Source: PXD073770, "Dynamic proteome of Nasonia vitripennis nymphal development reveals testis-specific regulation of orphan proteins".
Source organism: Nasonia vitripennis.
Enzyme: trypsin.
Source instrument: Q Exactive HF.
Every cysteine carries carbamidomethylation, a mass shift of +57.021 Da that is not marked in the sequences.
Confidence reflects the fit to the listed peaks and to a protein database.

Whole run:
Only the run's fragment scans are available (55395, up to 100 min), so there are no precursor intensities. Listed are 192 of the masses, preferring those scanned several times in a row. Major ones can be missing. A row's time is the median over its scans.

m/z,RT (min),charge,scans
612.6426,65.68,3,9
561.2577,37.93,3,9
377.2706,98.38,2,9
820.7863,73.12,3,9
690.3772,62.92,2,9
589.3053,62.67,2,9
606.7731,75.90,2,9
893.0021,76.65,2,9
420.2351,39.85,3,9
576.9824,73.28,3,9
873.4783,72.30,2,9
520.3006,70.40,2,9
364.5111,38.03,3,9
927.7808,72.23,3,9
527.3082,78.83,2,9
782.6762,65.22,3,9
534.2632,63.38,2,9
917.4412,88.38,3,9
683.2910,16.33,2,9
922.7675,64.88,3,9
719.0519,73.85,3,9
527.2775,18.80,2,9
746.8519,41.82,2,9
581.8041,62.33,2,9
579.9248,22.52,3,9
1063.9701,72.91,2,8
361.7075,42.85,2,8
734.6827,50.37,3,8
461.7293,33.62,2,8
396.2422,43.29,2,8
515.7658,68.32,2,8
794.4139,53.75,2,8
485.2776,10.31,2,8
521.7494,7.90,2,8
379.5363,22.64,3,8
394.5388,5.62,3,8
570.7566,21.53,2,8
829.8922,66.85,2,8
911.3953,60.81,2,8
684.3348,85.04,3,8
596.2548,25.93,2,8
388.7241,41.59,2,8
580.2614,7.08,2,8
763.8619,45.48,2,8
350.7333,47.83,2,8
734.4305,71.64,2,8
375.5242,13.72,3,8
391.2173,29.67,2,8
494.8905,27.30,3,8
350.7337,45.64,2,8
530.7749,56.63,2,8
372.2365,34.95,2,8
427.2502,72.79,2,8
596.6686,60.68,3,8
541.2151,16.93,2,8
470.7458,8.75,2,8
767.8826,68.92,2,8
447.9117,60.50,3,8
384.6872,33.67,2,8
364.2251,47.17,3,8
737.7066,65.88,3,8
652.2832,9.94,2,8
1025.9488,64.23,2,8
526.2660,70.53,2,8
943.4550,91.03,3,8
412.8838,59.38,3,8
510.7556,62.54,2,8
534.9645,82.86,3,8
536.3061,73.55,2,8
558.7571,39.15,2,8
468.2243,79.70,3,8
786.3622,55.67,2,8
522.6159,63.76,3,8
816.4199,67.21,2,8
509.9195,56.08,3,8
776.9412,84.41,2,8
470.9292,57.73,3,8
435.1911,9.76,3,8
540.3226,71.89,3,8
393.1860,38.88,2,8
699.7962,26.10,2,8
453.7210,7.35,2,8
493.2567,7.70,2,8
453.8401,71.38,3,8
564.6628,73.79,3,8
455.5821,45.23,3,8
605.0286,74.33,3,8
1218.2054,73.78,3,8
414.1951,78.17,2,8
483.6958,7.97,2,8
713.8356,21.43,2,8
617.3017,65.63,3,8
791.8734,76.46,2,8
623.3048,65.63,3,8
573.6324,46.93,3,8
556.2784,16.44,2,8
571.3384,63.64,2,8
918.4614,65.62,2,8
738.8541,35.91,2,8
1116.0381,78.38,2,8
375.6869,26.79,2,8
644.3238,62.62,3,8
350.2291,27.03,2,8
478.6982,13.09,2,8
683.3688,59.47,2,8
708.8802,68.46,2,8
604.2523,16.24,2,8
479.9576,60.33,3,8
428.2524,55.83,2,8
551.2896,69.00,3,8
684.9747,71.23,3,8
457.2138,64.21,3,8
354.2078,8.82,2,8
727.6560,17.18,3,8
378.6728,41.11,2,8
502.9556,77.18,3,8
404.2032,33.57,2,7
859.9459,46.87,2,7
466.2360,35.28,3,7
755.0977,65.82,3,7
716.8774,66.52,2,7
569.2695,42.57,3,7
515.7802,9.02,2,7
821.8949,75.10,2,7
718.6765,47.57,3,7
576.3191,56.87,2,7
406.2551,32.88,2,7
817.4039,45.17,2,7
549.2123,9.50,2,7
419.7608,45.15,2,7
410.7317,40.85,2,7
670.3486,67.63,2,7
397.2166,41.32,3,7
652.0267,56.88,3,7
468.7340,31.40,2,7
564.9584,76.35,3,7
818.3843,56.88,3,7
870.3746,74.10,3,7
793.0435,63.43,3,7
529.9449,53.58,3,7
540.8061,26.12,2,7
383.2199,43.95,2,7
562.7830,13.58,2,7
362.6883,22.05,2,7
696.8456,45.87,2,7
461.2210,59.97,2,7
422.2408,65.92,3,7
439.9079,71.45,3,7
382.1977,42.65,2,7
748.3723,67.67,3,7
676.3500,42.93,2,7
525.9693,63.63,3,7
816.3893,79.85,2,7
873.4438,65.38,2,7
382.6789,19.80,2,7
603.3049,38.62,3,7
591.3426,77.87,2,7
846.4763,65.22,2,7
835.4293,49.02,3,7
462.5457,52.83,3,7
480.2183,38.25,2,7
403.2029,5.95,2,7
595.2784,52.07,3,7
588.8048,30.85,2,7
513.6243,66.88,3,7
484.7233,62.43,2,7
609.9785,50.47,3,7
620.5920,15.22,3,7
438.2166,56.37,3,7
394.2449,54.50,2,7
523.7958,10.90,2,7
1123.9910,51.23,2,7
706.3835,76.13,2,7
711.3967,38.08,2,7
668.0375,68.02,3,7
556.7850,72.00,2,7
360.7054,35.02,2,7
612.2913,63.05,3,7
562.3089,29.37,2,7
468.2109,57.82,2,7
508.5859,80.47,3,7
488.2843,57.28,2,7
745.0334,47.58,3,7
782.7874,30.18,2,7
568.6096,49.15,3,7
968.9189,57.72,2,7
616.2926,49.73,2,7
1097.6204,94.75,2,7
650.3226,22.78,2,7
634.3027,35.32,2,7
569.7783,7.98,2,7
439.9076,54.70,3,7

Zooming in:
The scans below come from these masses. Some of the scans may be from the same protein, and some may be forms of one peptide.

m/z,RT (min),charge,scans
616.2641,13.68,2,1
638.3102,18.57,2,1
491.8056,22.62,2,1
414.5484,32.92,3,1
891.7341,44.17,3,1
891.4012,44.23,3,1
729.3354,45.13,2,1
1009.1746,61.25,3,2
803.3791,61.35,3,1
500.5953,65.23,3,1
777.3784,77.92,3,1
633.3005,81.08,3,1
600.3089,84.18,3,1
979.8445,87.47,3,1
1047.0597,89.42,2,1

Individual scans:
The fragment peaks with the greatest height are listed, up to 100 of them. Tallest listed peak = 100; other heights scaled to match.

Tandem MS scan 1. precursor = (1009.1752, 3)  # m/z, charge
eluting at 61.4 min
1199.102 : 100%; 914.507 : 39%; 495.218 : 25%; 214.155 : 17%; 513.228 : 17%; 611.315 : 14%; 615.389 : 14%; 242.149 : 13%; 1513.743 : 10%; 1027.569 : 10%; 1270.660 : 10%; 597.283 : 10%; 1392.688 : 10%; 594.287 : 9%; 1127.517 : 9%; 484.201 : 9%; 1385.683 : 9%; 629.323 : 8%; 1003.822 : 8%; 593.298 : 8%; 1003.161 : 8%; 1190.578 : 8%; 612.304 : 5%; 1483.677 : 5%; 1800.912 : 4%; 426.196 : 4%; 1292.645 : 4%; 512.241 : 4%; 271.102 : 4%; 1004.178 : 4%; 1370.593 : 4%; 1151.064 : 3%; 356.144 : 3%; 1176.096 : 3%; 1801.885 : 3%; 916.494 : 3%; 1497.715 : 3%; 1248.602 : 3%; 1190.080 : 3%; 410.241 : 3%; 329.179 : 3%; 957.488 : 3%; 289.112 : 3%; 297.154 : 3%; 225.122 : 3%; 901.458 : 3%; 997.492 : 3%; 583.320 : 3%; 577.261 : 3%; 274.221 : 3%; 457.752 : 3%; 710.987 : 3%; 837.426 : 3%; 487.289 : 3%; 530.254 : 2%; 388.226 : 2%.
Fragment matches: y3 +NVR at 388.23 | y4 +V at 487.29 | y5 +K at 615.39 | y8 +PSD at 914.51 | y8²⁺ at 457.75 | y9 +L at 1027.57 | y11 +NE at 1270.66 | y12 +D at 1385.68 | y13 +Q at 1513.74 | y16 +SSI at 1800.91 | y17²⁺ +I at 957.49 | y21²⁺ at 1199.10 | y22²⁺ +V at 1248.60 | y25²⁺ +SNS at 1392.69 | b2 +QL at 242.15 | b3 +S at 329.18 | b5 +NS at 530.25 | b6 +V at 629.32 | y21-H2O²⁺ at 1190.08 | y21-NH3²⁺ at 1190.58 | b2-NH3 at 225.12 | b4-NH3 at 426.20 | b5-H2O at 512.24 | b5-NH3 at 513.23 | b6-H2O at 611.32 | b6-NH3 at 612.30 | b8-H2O at 837.43 | a2 at 214.16 | precursor-H2O³⁺ at 1003.16 | int SNS-H2O at 271.10 | int SNS at 289.11 | int PEE at 356.14 | int PEEQ at 484.20 | int PEEQI at 597.28
Putative IDs:
1. QLSNSVPEEQISSIQDNELPSDKVNVR [90%]

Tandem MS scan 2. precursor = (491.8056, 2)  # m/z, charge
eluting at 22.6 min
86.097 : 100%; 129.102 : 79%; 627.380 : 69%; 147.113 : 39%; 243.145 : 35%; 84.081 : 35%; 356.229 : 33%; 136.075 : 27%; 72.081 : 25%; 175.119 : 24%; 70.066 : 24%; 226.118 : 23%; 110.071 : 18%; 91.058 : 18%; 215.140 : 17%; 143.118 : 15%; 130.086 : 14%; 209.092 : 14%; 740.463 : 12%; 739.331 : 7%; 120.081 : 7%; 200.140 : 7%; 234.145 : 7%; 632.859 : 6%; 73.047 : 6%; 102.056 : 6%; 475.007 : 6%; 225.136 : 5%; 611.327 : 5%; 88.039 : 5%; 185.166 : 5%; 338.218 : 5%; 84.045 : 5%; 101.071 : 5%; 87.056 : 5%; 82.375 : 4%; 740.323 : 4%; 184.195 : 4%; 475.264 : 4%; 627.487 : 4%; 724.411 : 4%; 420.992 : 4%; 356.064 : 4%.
Fragment matches: y1 +K at 147.11 | y6 at 627.38 | y7 +I at 740.46 | b2 +NK at 243.15 | b3 +I at 356.23 | y1-H2O at 129.10 | y1-NH3 at 130.09 | b2-H2O at 225.14 | b2-NH3 at 226.12 | b3-H2O at 338.22 | a1 at 87.06 | immonium P at 70.07 | immonium V at 72.08 | immonium K-NH3 at 84.08 | immonium L/I at 86.10
Putative IDs:
1. NKIPVGNLK [60%]

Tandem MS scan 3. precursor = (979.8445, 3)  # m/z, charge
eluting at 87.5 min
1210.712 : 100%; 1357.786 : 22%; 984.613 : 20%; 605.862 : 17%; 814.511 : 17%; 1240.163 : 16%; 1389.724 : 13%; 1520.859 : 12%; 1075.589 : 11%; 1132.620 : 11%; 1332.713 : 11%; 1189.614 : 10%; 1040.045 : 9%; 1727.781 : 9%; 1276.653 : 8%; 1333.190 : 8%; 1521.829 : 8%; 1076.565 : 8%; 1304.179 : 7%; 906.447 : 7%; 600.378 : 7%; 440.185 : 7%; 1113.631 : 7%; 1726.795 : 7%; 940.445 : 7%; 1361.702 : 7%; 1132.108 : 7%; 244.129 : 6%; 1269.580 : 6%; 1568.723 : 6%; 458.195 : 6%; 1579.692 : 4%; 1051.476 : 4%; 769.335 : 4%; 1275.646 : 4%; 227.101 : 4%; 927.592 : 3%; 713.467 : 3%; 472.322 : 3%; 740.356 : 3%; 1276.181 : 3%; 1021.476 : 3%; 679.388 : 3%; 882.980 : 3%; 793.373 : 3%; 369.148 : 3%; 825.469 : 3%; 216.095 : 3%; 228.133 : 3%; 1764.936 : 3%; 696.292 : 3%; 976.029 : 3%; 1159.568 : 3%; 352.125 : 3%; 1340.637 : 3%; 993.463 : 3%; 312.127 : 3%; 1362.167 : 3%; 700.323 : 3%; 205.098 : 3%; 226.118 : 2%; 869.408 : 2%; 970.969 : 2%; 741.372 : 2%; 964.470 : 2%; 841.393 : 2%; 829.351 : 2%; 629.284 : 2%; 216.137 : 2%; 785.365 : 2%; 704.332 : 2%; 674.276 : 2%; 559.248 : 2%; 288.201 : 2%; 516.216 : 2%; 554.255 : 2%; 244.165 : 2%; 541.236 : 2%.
Fragment matches: y2 +LR at 288.20 | y4 +AL at 472.32 | y5 +Q at 600.38 | y6 +L at 713.47 | y7 +T at 814.51 | y8 +L at 927.59 | y9 +G at 984.61 | y11 +PE at 1210.71 | y11²⁺ at 605.86 | y12 +F at 1357.79 | y12²⁺ at 679.39 | y13 +Y at 1520.86 | y18²⁺ at 1040.05 | y19²⁺ +A at 1075.59 | y20²⁺ +L at 1132.11 | y21²⁺ +D at 1189.61 | y22²⁺ +T at 1240.16 | y24²⁺ +GA at 1304.18 | y25²⁺ +G at 1332.71 | y27²⁺ +GG at 1389.72 | b3 +SAG at 216.10 | b7 at 458.20 | b8 +T at 559.25 | b9 +D at 674.28 | b17 at 1579.69 | b18 +F at 1726.80 | b5-H2O at 312.13 | b6-H2O at 369.15 | b7-H2O at 440.19 | b8-H2O at 541.24 | b10-H2O at 769.34 | b16-NH3²⁺ at 700.32 | int PE at 227.10 | int DK at 244.13 | int DKYF at 554.26
Putative IDs:
1. SAGGGGATDLAESVDKYFPEGLTLQALLR at M+1 [99%]

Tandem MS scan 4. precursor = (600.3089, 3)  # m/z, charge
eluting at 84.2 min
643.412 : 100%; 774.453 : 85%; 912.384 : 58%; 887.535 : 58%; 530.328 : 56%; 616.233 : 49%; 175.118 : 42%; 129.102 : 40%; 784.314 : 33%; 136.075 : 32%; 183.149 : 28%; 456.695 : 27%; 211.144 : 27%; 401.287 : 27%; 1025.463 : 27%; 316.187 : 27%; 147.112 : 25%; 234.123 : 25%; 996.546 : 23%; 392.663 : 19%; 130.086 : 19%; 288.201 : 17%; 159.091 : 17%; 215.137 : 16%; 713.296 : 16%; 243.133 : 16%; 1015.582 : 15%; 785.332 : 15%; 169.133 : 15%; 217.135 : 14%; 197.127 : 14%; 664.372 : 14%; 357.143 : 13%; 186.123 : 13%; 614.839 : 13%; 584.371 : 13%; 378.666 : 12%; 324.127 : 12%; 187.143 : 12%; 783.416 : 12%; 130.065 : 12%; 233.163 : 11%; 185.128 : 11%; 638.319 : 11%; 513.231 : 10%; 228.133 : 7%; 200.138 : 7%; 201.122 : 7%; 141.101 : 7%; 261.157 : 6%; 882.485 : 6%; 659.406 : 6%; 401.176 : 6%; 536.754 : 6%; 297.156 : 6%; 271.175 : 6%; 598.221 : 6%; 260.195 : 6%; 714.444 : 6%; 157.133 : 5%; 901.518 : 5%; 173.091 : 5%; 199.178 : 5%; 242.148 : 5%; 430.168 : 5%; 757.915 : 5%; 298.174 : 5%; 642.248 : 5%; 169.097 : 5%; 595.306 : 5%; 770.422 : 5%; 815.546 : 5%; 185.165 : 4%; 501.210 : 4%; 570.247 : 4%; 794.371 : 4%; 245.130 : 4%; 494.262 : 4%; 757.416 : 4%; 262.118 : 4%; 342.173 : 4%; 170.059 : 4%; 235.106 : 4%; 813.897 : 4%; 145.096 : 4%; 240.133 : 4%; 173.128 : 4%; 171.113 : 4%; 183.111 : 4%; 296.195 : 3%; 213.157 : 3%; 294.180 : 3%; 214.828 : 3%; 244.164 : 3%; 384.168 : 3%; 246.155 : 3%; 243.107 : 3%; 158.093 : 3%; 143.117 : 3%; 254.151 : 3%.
Fragment matches: y1 +R at 175.12 | y2 +L at 288.20 | y3 +I at 401.29 | y4 +E at 530.33 | y5 +L at 643.41 | y6 +M at 774.45 | y7 +L at 887.54 | y8 +Q at 1015.58 | b3 +YEH at 430.17 | b4 +A at 501.21 | b5 +D at 616.23 | b6 +P at 713.30 | b6²⁺ at 357.14 | b7 +A at 784.31 | b7²⁺ at 392.66 | b8 +Q at 912.38 | b8²⁺ at 456.70 | b9 +L at 1025.46 | b9²⁺ at 513.23 | y1-NH3 at 158.09 | y2-NH3 at 271.18 | y6-NH3 at 757.42 | b5-H2O at 598.22 | b10-NH3²⁺ at 570.25 | int PA-CO at 141.10 | int PA at 169.10 | int LE-CO at 215.14 | int LM-CO at 217.14 | int QL at 242.15 | int LE at 243.13 | int LM at 245.13 | int PAQ at 297.16 | int HAD at 324.13 | immonium Y at 136.08
Putative IDs:
1. YEHADPAQLMLEILR [99%]

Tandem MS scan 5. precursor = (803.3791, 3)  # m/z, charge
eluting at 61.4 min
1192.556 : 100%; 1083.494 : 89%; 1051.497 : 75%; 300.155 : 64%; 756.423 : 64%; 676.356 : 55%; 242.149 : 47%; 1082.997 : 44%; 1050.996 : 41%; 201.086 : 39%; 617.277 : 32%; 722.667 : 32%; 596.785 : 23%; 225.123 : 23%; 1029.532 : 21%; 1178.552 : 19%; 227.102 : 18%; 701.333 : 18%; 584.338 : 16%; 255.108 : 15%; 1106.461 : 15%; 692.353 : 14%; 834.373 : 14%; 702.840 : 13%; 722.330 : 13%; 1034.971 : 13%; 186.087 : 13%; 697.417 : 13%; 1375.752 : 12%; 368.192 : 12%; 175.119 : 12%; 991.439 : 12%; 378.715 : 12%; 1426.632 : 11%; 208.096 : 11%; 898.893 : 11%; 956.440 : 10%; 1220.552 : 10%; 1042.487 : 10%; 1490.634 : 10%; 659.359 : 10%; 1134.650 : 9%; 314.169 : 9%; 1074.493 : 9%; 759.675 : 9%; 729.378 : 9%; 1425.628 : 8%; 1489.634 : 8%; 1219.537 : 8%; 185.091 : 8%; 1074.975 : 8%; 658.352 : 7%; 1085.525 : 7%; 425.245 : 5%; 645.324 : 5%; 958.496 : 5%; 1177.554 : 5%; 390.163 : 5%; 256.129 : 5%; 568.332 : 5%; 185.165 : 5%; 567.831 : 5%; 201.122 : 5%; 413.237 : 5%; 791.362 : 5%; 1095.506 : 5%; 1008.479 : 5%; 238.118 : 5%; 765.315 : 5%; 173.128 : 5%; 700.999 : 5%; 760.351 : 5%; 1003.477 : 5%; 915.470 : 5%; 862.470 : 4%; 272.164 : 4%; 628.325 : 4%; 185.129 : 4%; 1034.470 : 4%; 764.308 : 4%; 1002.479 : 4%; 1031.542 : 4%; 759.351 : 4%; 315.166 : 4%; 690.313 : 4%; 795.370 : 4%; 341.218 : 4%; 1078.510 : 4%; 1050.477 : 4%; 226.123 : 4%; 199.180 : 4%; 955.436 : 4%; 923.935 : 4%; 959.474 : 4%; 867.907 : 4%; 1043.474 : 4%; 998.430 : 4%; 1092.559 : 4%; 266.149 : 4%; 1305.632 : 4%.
Fragment matches: none made
Putative IDs: not identified

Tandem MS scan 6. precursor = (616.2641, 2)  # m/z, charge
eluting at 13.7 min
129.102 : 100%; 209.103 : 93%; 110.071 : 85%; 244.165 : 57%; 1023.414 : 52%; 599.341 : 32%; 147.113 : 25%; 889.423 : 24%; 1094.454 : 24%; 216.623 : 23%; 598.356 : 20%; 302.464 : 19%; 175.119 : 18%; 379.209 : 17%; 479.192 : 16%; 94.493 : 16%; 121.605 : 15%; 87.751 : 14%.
Fragment matches: y1 +K at 147.11 | y4 +GCD at 479.19 | y9 at 1023.41 | y10 +A at 1094.45 | b2 +HA at 209.10 | b4 +GI at 379.21 | y1-H2O at 129.10 | immonium H at 110.07
Putative IDs:
1. HAGIVCDGCDK [99%]

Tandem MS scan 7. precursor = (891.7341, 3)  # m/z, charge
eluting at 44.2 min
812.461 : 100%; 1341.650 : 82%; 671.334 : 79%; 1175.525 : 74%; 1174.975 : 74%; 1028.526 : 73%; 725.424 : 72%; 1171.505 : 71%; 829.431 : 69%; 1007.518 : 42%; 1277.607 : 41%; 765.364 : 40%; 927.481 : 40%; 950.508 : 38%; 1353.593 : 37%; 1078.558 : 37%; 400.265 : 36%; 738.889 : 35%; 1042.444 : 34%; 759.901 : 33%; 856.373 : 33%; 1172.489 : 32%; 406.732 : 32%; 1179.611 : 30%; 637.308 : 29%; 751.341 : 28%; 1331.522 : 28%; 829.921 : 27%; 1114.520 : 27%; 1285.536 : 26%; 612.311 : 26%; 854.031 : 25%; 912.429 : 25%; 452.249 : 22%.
Fragment matches: y3 +RPK at 400.27 | y6 +PID at 725.42 | y7 +S at 812.46 | y7²⁺ at 406.73 | y8 +D at 927.48 | y9 +T at 1028.53 | y12 +PSE at 1341.65 | y12²⁺ at 671.33 | y13²⁺ +C at 751.34 | y20²⁺ at 1174.98 | b7 at 856.37 | b9 +GE at 1042.44 | b10 +E at 1171.51 | b11 +C at 1331.52
Putative IDs:
1. LPINCEEGEECPSETDSPIDRPK at M+1 [90%]

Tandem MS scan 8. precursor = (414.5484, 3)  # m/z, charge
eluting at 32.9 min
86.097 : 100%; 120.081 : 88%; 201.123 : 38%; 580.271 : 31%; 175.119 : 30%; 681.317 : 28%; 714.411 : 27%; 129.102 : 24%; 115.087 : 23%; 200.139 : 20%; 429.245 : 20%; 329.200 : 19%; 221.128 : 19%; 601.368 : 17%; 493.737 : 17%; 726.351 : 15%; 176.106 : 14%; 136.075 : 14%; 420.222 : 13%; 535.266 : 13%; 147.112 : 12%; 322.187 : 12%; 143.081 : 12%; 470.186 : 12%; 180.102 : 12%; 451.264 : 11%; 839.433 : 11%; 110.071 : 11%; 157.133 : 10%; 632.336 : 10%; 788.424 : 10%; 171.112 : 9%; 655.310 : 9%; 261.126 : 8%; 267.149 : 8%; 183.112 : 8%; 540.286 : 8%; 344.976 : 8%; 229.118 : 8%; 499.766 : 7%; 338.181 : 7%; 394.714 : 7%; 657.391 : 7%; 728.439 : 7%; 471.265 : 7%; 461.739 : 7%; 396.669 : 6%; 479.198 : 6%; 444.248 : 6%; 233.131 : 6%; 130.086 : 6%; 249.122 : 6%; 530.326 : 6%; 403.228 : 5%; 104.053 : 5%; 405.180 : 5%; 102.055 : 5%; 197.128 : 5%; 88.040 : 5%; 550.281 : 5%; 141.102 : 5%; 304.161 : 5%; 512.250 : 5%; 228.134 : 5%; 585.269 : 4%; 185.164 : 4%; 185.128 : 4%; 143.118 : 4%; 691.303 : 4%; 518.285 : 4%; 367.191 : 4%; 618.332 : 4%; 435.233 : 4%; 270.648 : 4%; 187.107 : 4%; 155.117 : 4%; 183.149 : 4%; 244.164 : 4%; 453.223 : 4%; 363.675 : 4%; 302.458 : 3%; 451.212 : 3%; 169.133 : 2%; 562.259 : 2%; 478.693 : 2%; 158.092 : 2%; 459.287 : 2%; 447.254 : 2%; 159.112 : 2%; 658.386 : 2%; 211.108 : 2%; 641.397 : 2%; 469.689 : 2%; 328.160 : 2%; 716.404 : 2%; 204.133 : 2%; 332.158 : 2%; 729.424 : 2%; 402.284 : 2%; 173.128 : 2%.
Fragment matches: y1 +R at 175.12 | y2 +E at 304.16 | y3 +V at 403.23 | y4 +H at 540.29 | y4²⁺ at 270.65 | y5 +D at 655.31 | y5²⁺ at 328.16 | y6 +A at 726.35 | y6²⁺ at 363.68 | y7 +L at 839.43 | y7²⁺ at 420.22 | y8²⁺ +M(ox) at 493.74 | y9²⁺ +L at 550.28 | y9³⁺ at 367.19 | b2 +AA at 143.08 | y1-NH3 at 158.09 | y8-CH4SO²⁺ at 461.74 | y9-CH4SO²⁺ at 518.29 | a2 at 115.09 | immonium L/I at 86.10 | immonium D at 88.04 | immonium E at 102.06 | immonium M at 104.05 | immonium H at 110.07
Putative IDs:
1. AALM(ox)LADHVER [99%]

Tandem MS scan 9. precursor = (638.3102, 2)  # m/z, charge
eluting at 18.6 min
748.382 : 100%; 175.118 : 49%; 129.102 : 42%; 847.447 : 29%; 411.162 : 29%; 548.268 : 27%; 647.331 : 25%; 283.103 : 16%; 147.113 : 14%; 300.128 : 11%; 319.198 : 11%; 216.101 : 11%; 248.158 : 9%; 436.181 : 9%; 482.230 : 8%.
Fragment matches: y1 +K at 147.11 | y2 +T at 248.16 | y3 +A at 319.20 | y5 +ND at 548.27 | y6 +V at 647.33 | y7 +T at 748.38 | y8 +V at 847.45 | y1-H2O at 129.10 | b3-H2O at 283.10 | b4-H2O at 411.16 | int GNQ at 300.13
Putative IDs:
1. EGNQVTVNDATK [99%]

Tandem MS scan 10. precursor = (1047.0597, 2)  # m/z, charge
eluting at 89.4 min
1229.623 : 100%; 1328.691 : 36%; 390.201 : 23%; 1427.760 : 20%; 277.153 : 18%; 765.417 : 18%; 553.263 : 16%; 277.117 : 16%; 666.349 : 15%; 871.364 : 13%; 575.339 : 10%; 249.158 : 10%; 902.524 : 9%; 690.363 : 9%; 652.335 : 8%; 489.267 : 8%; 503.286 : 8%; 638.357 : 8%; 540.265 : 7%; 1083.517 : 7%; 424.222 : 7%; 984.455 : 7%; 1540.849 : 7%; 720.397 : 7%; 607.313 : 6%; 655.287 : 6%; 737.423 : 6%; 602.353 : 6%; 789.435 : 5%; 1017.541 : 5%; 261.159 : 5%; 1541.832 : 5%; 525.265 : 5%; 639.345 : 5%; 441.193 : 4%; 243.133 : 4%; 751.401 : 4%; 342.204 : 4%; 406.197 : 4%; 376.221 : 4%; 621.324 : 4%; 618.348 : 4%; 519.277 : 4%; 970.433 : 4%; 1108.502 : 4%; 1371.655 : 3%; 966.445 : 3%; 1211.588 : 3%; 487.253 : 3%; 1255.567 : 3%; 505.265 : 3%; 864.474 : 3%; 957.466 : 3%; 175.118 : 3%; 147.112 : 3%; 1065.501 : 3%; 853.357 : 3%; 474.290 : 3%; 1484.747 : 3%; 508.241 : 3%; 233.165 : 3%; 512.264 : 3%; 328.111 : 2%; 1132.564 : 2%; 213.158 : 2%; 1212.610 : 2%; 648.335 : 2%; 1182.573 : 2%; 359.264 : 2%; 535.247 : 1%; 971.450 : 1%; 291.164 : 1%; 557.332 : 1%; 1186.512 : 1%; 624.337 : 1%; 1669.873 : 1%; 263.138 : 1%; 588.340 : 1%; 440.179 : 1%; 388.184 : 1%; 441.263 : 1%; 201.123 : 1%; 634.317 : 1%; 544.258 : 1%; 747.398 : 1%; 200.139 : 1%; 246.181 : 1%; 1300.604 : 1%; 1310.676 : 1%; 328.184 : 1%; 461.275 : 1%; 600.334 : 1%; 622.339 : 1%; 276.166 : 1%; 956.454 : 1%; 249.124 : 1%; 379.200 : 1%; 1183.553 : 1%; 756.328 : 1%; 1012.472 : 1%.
Fragment matches: y1 +K at 147.11 | y2 +V at 246.18 | y3 +I at 359.26 | y4 +D at 474.29 | y5 +T at 575.34 | y6 +D at 690.36 | y7 +V at 789.44 | y8 +L at 902.52 | y9 +D at 1017.54 | y10 +D at 1132.56 | y11 +P at 1229.62 | y12 +V at 1328.69 | y13 +V at 1427.76 | y14 +L at 1540.85 | y15 +E at 1669.87 | b2 +YL at 277.15 | b3 +F at 424.22 | b4 +E at 553.26 | b5 +L at 666.35 | b6 +V at 765.42 | b7 +V at 864.47 | y5-H2O at 557.33 | y11-NH3 at 1212.61 | y12-H2O at 1310.68 | b4-H2O at 535.25 | b5-H2O at 648.34 | b6-H2O at 747.40 | a2 at 249.16 | a5 at 638.36 | a6 at 737.42 | int LV at 213.16 | int LF-CO at 233.17 | int EL at 243.13 | int FE-CO at 249.12 | int LF at 261.16 | int FE at 277.12 | int PDD at 328.11 | int DLV at 328.18 | int ELV at 342.20 | int LFE at 390.20 | int FELV at 489.27 | int LFEL at 503.29 | int PDDLV at 540.27 | int PDDLVD at 655.29
Putative IDs:
1. YLFELVVPDDLVDTDIVK [99%]

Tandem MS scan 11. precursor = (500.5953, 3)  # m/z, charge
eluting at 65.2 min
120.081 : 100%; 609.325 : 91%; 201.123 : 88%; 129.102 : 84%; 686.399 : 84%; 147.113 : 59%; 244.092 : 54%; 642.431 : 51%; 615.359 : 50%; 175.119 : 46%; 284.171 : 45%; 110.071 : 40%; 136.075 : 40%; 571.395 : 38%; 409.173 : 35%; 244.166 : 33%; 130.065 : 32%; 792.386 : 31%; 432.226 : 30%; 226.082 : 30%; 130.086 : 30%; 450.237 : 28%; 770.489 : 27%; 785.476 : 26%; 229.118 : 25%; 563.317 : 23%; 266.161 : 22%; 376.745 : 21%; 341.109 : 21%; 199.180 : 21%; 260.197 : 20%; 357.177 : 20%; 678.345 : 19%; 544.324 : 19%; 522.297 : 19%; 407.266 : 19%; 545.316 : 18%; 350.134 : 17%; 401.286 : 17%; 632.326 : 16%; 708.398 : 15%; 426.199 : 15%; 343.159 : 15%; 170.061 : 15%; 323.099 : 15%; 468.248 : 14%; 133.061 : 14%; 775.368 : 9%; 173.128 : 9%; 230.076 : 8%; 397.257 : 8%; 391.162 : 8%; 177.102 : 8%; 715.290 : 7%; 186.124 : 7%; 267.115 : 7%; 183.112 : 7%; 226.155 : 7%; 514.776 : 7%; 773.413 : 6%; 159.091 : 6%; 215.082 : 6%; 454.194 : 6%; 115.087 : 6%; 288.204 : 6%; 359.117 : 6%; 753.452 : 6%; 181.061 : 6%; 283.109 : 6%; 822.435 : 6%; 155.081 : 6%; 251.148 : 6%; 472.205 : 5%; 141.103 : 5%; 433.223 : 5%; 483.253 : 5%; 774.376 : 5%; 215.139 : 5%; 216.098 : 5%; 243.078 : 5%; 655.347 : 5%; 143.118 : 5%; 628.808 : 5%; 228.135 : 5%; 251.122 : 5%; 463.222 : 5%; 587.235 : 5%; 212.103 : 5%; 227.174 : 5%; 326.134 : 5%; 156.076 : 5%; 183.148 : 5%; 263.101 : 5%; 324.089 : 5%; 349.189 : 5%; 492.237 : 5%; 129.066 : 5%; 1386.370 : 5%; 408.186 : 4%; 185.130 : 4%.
Fragment matches: y1 +K at 147.11 | y2 +L at 260.20 | y3 +F at 407.27 | y4 +D at 522.30 | y5 +S at 609.33 | y6 +V at 708.40 | y7 +N at 822.44 | b2 +KG at 186.12 | b3 +Y at 349.19 | b4 +T at 450.24 | b5 +I at 563.32 | b6 +D at 678.35 | b7 +N at 792.39 | y1-H2O at 129.10 | y1-NH3 at 130.09 | b4-H2O at 432.23 | b5-H2O at 545.32 | b7-H2O at 774.38 | b7-NH3 at 775.37 | int IDN at 343.16 | int SDF at 350.13 | int SDFL at 463.22 | immonium F at 120.08 | immonium Y at 136.08
Putative IDs:
1. KGYTIDNVSDFLK [99%]
Looks chimeric with: DLQAGILIR, 2+, precursor 499.80. Ions: y1 at 175.12 | b2 at 229.12 | y2 at 288.20 | b3 at 357.18 | y3 at 401.29 | y5 at 571.40 | y6 at 642.43 | y7 at 770.49

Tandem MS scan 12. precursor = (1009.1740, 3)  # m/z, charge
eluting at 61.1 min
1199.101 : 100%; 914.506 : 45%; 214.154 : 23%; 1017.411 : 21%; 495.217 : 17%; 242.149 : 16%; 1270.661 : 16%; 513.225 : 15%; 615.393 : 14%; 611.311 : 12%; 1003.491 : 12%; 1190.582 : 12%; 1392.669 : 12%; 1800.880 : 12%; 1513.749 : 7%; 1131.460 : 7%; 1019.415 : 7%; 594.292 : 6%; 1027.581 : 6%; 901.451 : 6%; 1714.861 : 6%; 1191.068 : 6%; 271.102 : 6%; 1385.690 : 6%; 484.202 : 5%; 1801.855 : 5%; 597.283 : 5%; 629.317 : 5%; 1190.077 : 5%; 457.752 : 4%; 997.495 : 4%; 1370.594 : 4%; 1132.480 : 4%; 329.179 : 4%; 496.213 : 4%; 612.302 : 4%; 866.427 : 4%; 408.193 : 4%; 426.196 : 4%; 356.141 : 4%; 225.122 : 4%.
Same precursor as scan 1 and at about the same time. Shared peaks include scan 1's y8²⁺, y9, y11, y12, y13, y16, y21²⁺ and y25²⁺.
Fragment matches: y5 at 615.39 | y8 +PSD at 914.51 | y8²⁺ at 457.75 | y9 +L at 1027.58 | y11 +NE at 1270.66 | y12 +D at 1385.69 | y13 +Q at 1513.75 | y16 +SSI at 1800.88 | y21²⁺ at 1199.10 | y25²⁺ at 1392.67 | b2 +QL at 242.15 | b3 +S at 329.18 | b6 +NSV at 629.32 | y21-H2O²⁺ at 1190.08 | y21-NH3²⁺ at 1190.58 | b2-NH3 at 225.12 | b4-NH3 at 426.20 | b5-NH3 at 513.23 | b6-H2O at 611.31 | b6-NH3 at 612.30 | a2 at 214.15 | precursor-NH3³⁺ at 1003.49 | int PEE at 356.14 | int PEEQ at 484.20 | int PEEQI at 597.28
Putative IDs:
1. QLSNSVPEEQISSIQDNELPSDKVNVR [90%]

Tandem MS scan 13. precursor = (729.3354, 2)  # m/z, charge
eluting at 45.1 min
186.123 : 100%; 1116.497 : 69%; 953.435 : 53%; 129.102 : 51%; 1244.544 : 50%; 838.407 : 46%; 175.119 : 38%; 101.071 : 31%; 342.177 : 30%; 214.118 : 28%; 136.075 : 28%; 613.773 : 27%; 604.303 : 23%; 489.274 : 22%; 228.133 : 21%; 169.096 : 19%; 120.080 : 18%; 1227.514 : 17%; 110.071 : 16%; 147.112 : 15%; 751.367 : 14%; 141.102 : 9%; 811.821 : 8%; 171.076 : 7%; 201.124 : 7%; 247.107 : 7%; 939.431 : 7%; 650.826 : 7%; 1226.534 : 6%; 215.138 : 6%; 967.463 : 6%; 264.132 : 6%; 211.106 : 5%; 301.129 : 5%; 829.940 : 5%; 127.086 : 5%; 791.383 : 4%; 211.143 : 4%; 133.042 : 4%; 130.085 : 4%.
Fragment matches: y1 +R at 175.12 | y4 +NTV at 489.27 | y5 +D at 604.30 | y6 +F at 751.37 | y7 +S at 838.41 | y8 +D at 953.44 | y9 +Y at 1116.50 | y10 +Q at 1244.54 | b2 +NV at 214.12 | b3 +Q at 342.18 | y10-H2O at 1226.53 | y10-NH3 at 1227.51 | y10-H2O²⁺ at 613.77 | a2 at 186.12 | int TV at 201.12 | int VQ at 228.13 | immonium Q at 101.07 | immonium F at 120.08 | immonium Y at 136.08
Putative IDs:
1. NVQYDSFDNTVR [99%]

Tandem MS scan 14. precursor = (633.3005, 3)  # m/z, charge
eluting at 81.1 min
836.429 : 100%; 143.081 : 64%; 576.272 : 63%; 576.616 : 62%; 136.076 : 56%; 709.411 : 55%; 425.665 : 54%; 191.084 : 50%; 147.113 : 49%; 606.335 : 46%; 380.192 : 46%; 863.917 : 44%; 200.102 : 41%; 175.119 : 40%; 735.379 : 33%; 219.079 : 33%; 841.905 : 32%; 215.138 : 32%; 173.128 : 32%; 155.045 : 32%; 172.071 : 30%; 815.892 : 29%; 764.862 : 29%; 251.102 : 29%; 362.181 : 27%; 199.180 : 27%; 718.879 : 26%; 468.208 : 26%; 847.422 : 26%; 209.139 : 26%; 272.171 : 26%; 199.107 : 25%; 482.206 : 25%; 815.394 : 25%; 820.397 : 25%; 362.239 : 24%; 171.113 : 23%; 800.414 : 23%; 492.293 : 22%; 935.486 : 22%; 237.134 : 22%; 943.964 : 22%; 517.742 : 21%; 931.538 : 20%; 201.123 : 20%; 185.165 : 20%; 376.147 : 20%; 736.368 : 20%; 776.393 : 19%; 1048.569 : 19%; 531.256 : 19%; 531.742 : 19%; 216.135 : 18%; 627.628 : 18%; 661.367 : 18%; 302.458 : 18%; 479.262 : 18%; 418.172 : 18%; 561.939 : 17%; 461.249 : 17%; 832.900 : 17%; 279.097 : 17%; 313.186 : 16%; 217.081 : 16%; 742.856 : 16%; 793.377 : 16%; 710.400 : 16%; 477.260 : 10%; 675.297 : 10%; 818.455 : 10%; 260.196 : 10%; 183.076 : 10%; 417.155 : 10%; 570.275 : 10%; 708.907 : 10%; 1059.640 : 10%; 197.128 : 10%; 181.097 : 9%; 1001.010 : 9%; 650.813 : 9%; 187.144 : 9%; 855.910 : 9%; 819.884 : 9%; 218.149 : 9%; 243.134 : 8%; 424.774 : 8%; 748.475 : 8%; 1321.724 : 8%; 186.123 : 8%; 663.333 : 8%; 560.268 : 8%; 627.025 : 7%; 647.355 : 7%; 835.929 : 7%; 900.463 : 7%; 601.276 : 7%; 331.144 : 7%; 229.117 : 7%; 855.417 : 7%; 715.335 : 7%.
Fragment matches: none made
Putative IDs: no reliable match

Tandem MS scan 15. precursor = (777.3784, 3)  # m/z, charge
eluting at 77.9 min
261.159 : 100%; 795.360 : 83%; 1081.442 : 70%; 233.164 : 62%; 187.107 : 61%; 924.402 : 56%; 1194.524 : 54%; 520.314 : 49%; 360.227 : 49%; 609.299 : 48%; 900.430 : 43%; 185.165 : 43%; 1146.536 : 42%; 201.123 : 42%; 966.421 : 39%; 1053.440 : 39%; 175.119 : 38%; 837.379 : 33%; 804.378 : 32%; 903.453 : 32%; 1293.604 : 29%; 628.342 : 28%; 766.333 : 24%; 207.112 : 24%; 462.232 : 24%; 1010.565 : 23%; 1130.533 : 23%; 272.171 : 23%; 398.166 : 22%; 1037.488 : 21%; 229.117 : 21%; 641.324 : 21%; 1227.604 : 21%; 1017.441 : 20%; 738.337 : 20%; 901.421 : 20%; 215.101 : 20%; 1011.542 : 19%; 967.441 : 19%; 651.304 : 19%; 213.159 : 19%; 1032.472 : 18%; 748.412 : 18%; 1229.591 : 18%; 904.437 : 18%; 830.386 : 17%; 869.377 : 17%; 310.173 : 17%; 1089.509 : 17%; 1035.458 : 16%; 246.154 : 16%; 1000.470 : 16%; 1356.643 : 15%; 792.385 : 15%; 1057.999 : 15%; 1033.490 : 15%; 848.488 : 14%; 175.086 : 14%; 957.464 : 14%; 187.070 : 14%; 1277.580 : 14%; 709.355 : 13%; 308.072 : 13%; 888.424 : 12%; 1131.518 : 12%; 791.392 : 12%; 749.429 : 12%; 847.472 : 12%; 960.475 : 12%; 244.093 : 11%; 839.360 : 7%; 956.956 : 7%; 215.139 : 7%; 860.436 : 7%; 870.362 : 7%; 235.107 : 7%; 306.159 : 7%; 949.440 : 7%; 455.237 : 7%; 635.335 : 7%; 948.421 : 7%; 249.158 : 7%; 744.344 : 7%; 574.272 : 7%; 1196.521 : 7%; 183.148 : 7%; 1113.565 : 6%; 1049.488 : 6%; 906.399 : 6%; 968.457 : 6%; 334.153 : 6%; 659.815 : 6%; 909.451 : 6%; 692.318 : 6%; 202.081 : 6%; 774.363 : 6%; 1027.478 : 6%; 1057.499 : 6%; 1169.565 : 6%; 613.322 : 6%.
Fragment matches: y5 at 709.36 | y7 +SI at 909.45 | y7²⁺ at 455.24 | y9 +FG at 1113.57 | y10 +N at 1227.60 | y11 +E at 1356.64 | y13²⁺ +NI at 792.39 | y15²⁺ +SE at 900.43 | y16²⁺ +I at 956.96 | y17²⁺ +S at 1000.47 | y18²⁺ +N at 1057.50 | b2 +DV at 215.10 | y5-NH3 at 692.32 | b4-H2O at 398.17 | a2 at 187.11 | y16²⁺ M+1 at 957.46 | y18²⁺ M+1 at 1058.00
Putative IDs:
1. DVNSISENIENFGSIYENRK at M+2 [90%]

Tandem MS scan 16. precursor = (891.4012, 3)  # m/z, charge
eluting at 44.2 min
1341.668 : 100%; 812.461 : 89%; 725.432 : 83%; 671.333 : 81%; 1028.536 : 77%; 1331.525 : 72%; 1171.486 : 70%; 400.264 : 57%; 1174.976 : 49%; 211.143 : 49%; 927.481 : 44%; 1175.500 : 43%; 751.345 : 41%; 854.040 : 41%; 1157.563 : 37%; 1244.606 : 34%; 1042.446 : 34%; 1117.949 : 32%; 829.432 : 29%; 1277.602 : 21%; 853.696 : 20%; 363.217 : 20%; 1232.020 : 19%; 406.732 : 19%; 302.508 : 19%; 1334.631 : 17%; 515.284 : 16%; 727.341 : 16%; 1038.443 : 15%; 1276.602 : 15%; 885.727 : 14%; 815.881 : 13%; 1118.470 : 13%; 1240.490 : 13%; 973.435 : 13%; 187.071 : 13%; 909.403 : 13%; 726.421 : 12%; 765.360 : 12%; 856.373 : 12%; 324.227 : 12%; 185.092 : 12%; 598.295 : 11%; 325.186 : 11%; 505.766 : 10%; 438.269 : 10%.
Fragment matches: y3 +RPK at 400.26 | y4 +D at 515.28 | y6 +PI at 725.43 | y6²⁺ at 363.22 | y7 +S at 812.46 | y7²⁺ at 406.73 | y8 +D at 927.48 | y9 +T at 1028.54 | y10 +E at 1157.56 | y11 +S at 1244.61 | y12 +P at 1341.67 | y12²⁺ at 671.33 | y13²⁺ +C at 751.35 | y14²⁺ +E at 815.88 | y17²⁺ +EGE at 973.44 | y19²⁺ +CE at 1117.95 | y20²⁺ +N at 1174.98 | y22³⁺ +PI at 853.70 | b2 +LP at 211.14 | b3 +I at 324.23 | b4 +N at 438.27 | b5 +C at 598.30 | b6 +E at 727.34 | b7 +E at 856.37 | b9 +GE at 1042.45 | b10 +E at 1171.49 | b11 +C at 1331.53 | y9-H2O²⁺ at 505.77 | precursor-NH3³⁺ at 885.73 | int PS at 185.09 | int EG at 187.07 | int PIN at 325.19
Putative IDs:
1. LPINCEEGEECPSETDSPIDRPK [95%]

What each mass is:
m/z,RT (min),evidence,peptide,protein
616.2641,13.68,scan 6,HAGIVCDGCDK,Sequestosome-1 (A0A7M7G8Q9)
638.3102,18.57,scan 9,EGNQVTVNDATK,Sequestosome-1 (A0A7M7G8Q9)
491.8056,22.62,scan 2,NKIPVGNLK (uncertain),"Uncharacterized protein (A0A7M7GGH7), if the peptide is right"
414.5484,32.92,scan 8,AALM(ox)LADHVER,Uncharacterized protein (A0A7M7GGH7)
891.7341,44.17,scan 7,LPINCEEGEECPSETDSPIDRPK at M+1,Uncharacterized protein (A0A7M7GGH7)
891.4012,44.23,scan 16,LPINCEEGEECPSETDSPIDRPK,Uncharacterized protein (A0A7M7GGH7)
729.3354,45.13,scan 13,NVQYDSFDNTVR,Uncharacterized protein (A0A7M7GGH7)
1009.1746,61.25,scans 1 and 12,QLSNSVPEEQISSIQDNELPSDKVNVR,Uncharacterized protein (A0A7M7GGH7)
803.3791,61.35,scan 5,not assigned,-
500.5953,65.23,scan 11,KGYTIDNVSDFLK,Uncharacterized protein (A0A7M7GGH7)
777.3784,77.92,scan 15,DVNSISENIENFGSIYENRK at M+2,Uncharacterized protein (A0A7M7GGH7)
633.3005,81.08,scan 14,not assigned,-
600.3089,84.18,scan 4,YEHADPAQLMLEILR,Uncharacterized protein (A0A7M7GGH7)
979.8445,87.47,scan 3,SAGGGGATDLAESVDKYFPEGLTLQALLR at M+1,Uncharacterized protein (A0A7M7GGH7)
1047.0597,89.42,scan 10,YLFELVVPDDLVDTDIVK,Uncharacterized protein (A0A7M7GGH7)

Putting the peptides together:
- Scans 1, 3, 4, 7, 8, 10, 11, 12, 13, 15 and 16: 9 peptides of Uncharacterized protein (A0A7M7GGH7). These scans cover residues 166-194, 214-225, 278-308, 313-330, 353-367, 395-407, 675-697 and 1225-1251 of its 1426 residues. Scan 2 may belong here too.
- Scans 6 and 9: 2 peptides of Sequestosome-1 (100124264, A0A7M7G8Q9). These scans cover residues 124-134 and 347-358 of its 465 residues.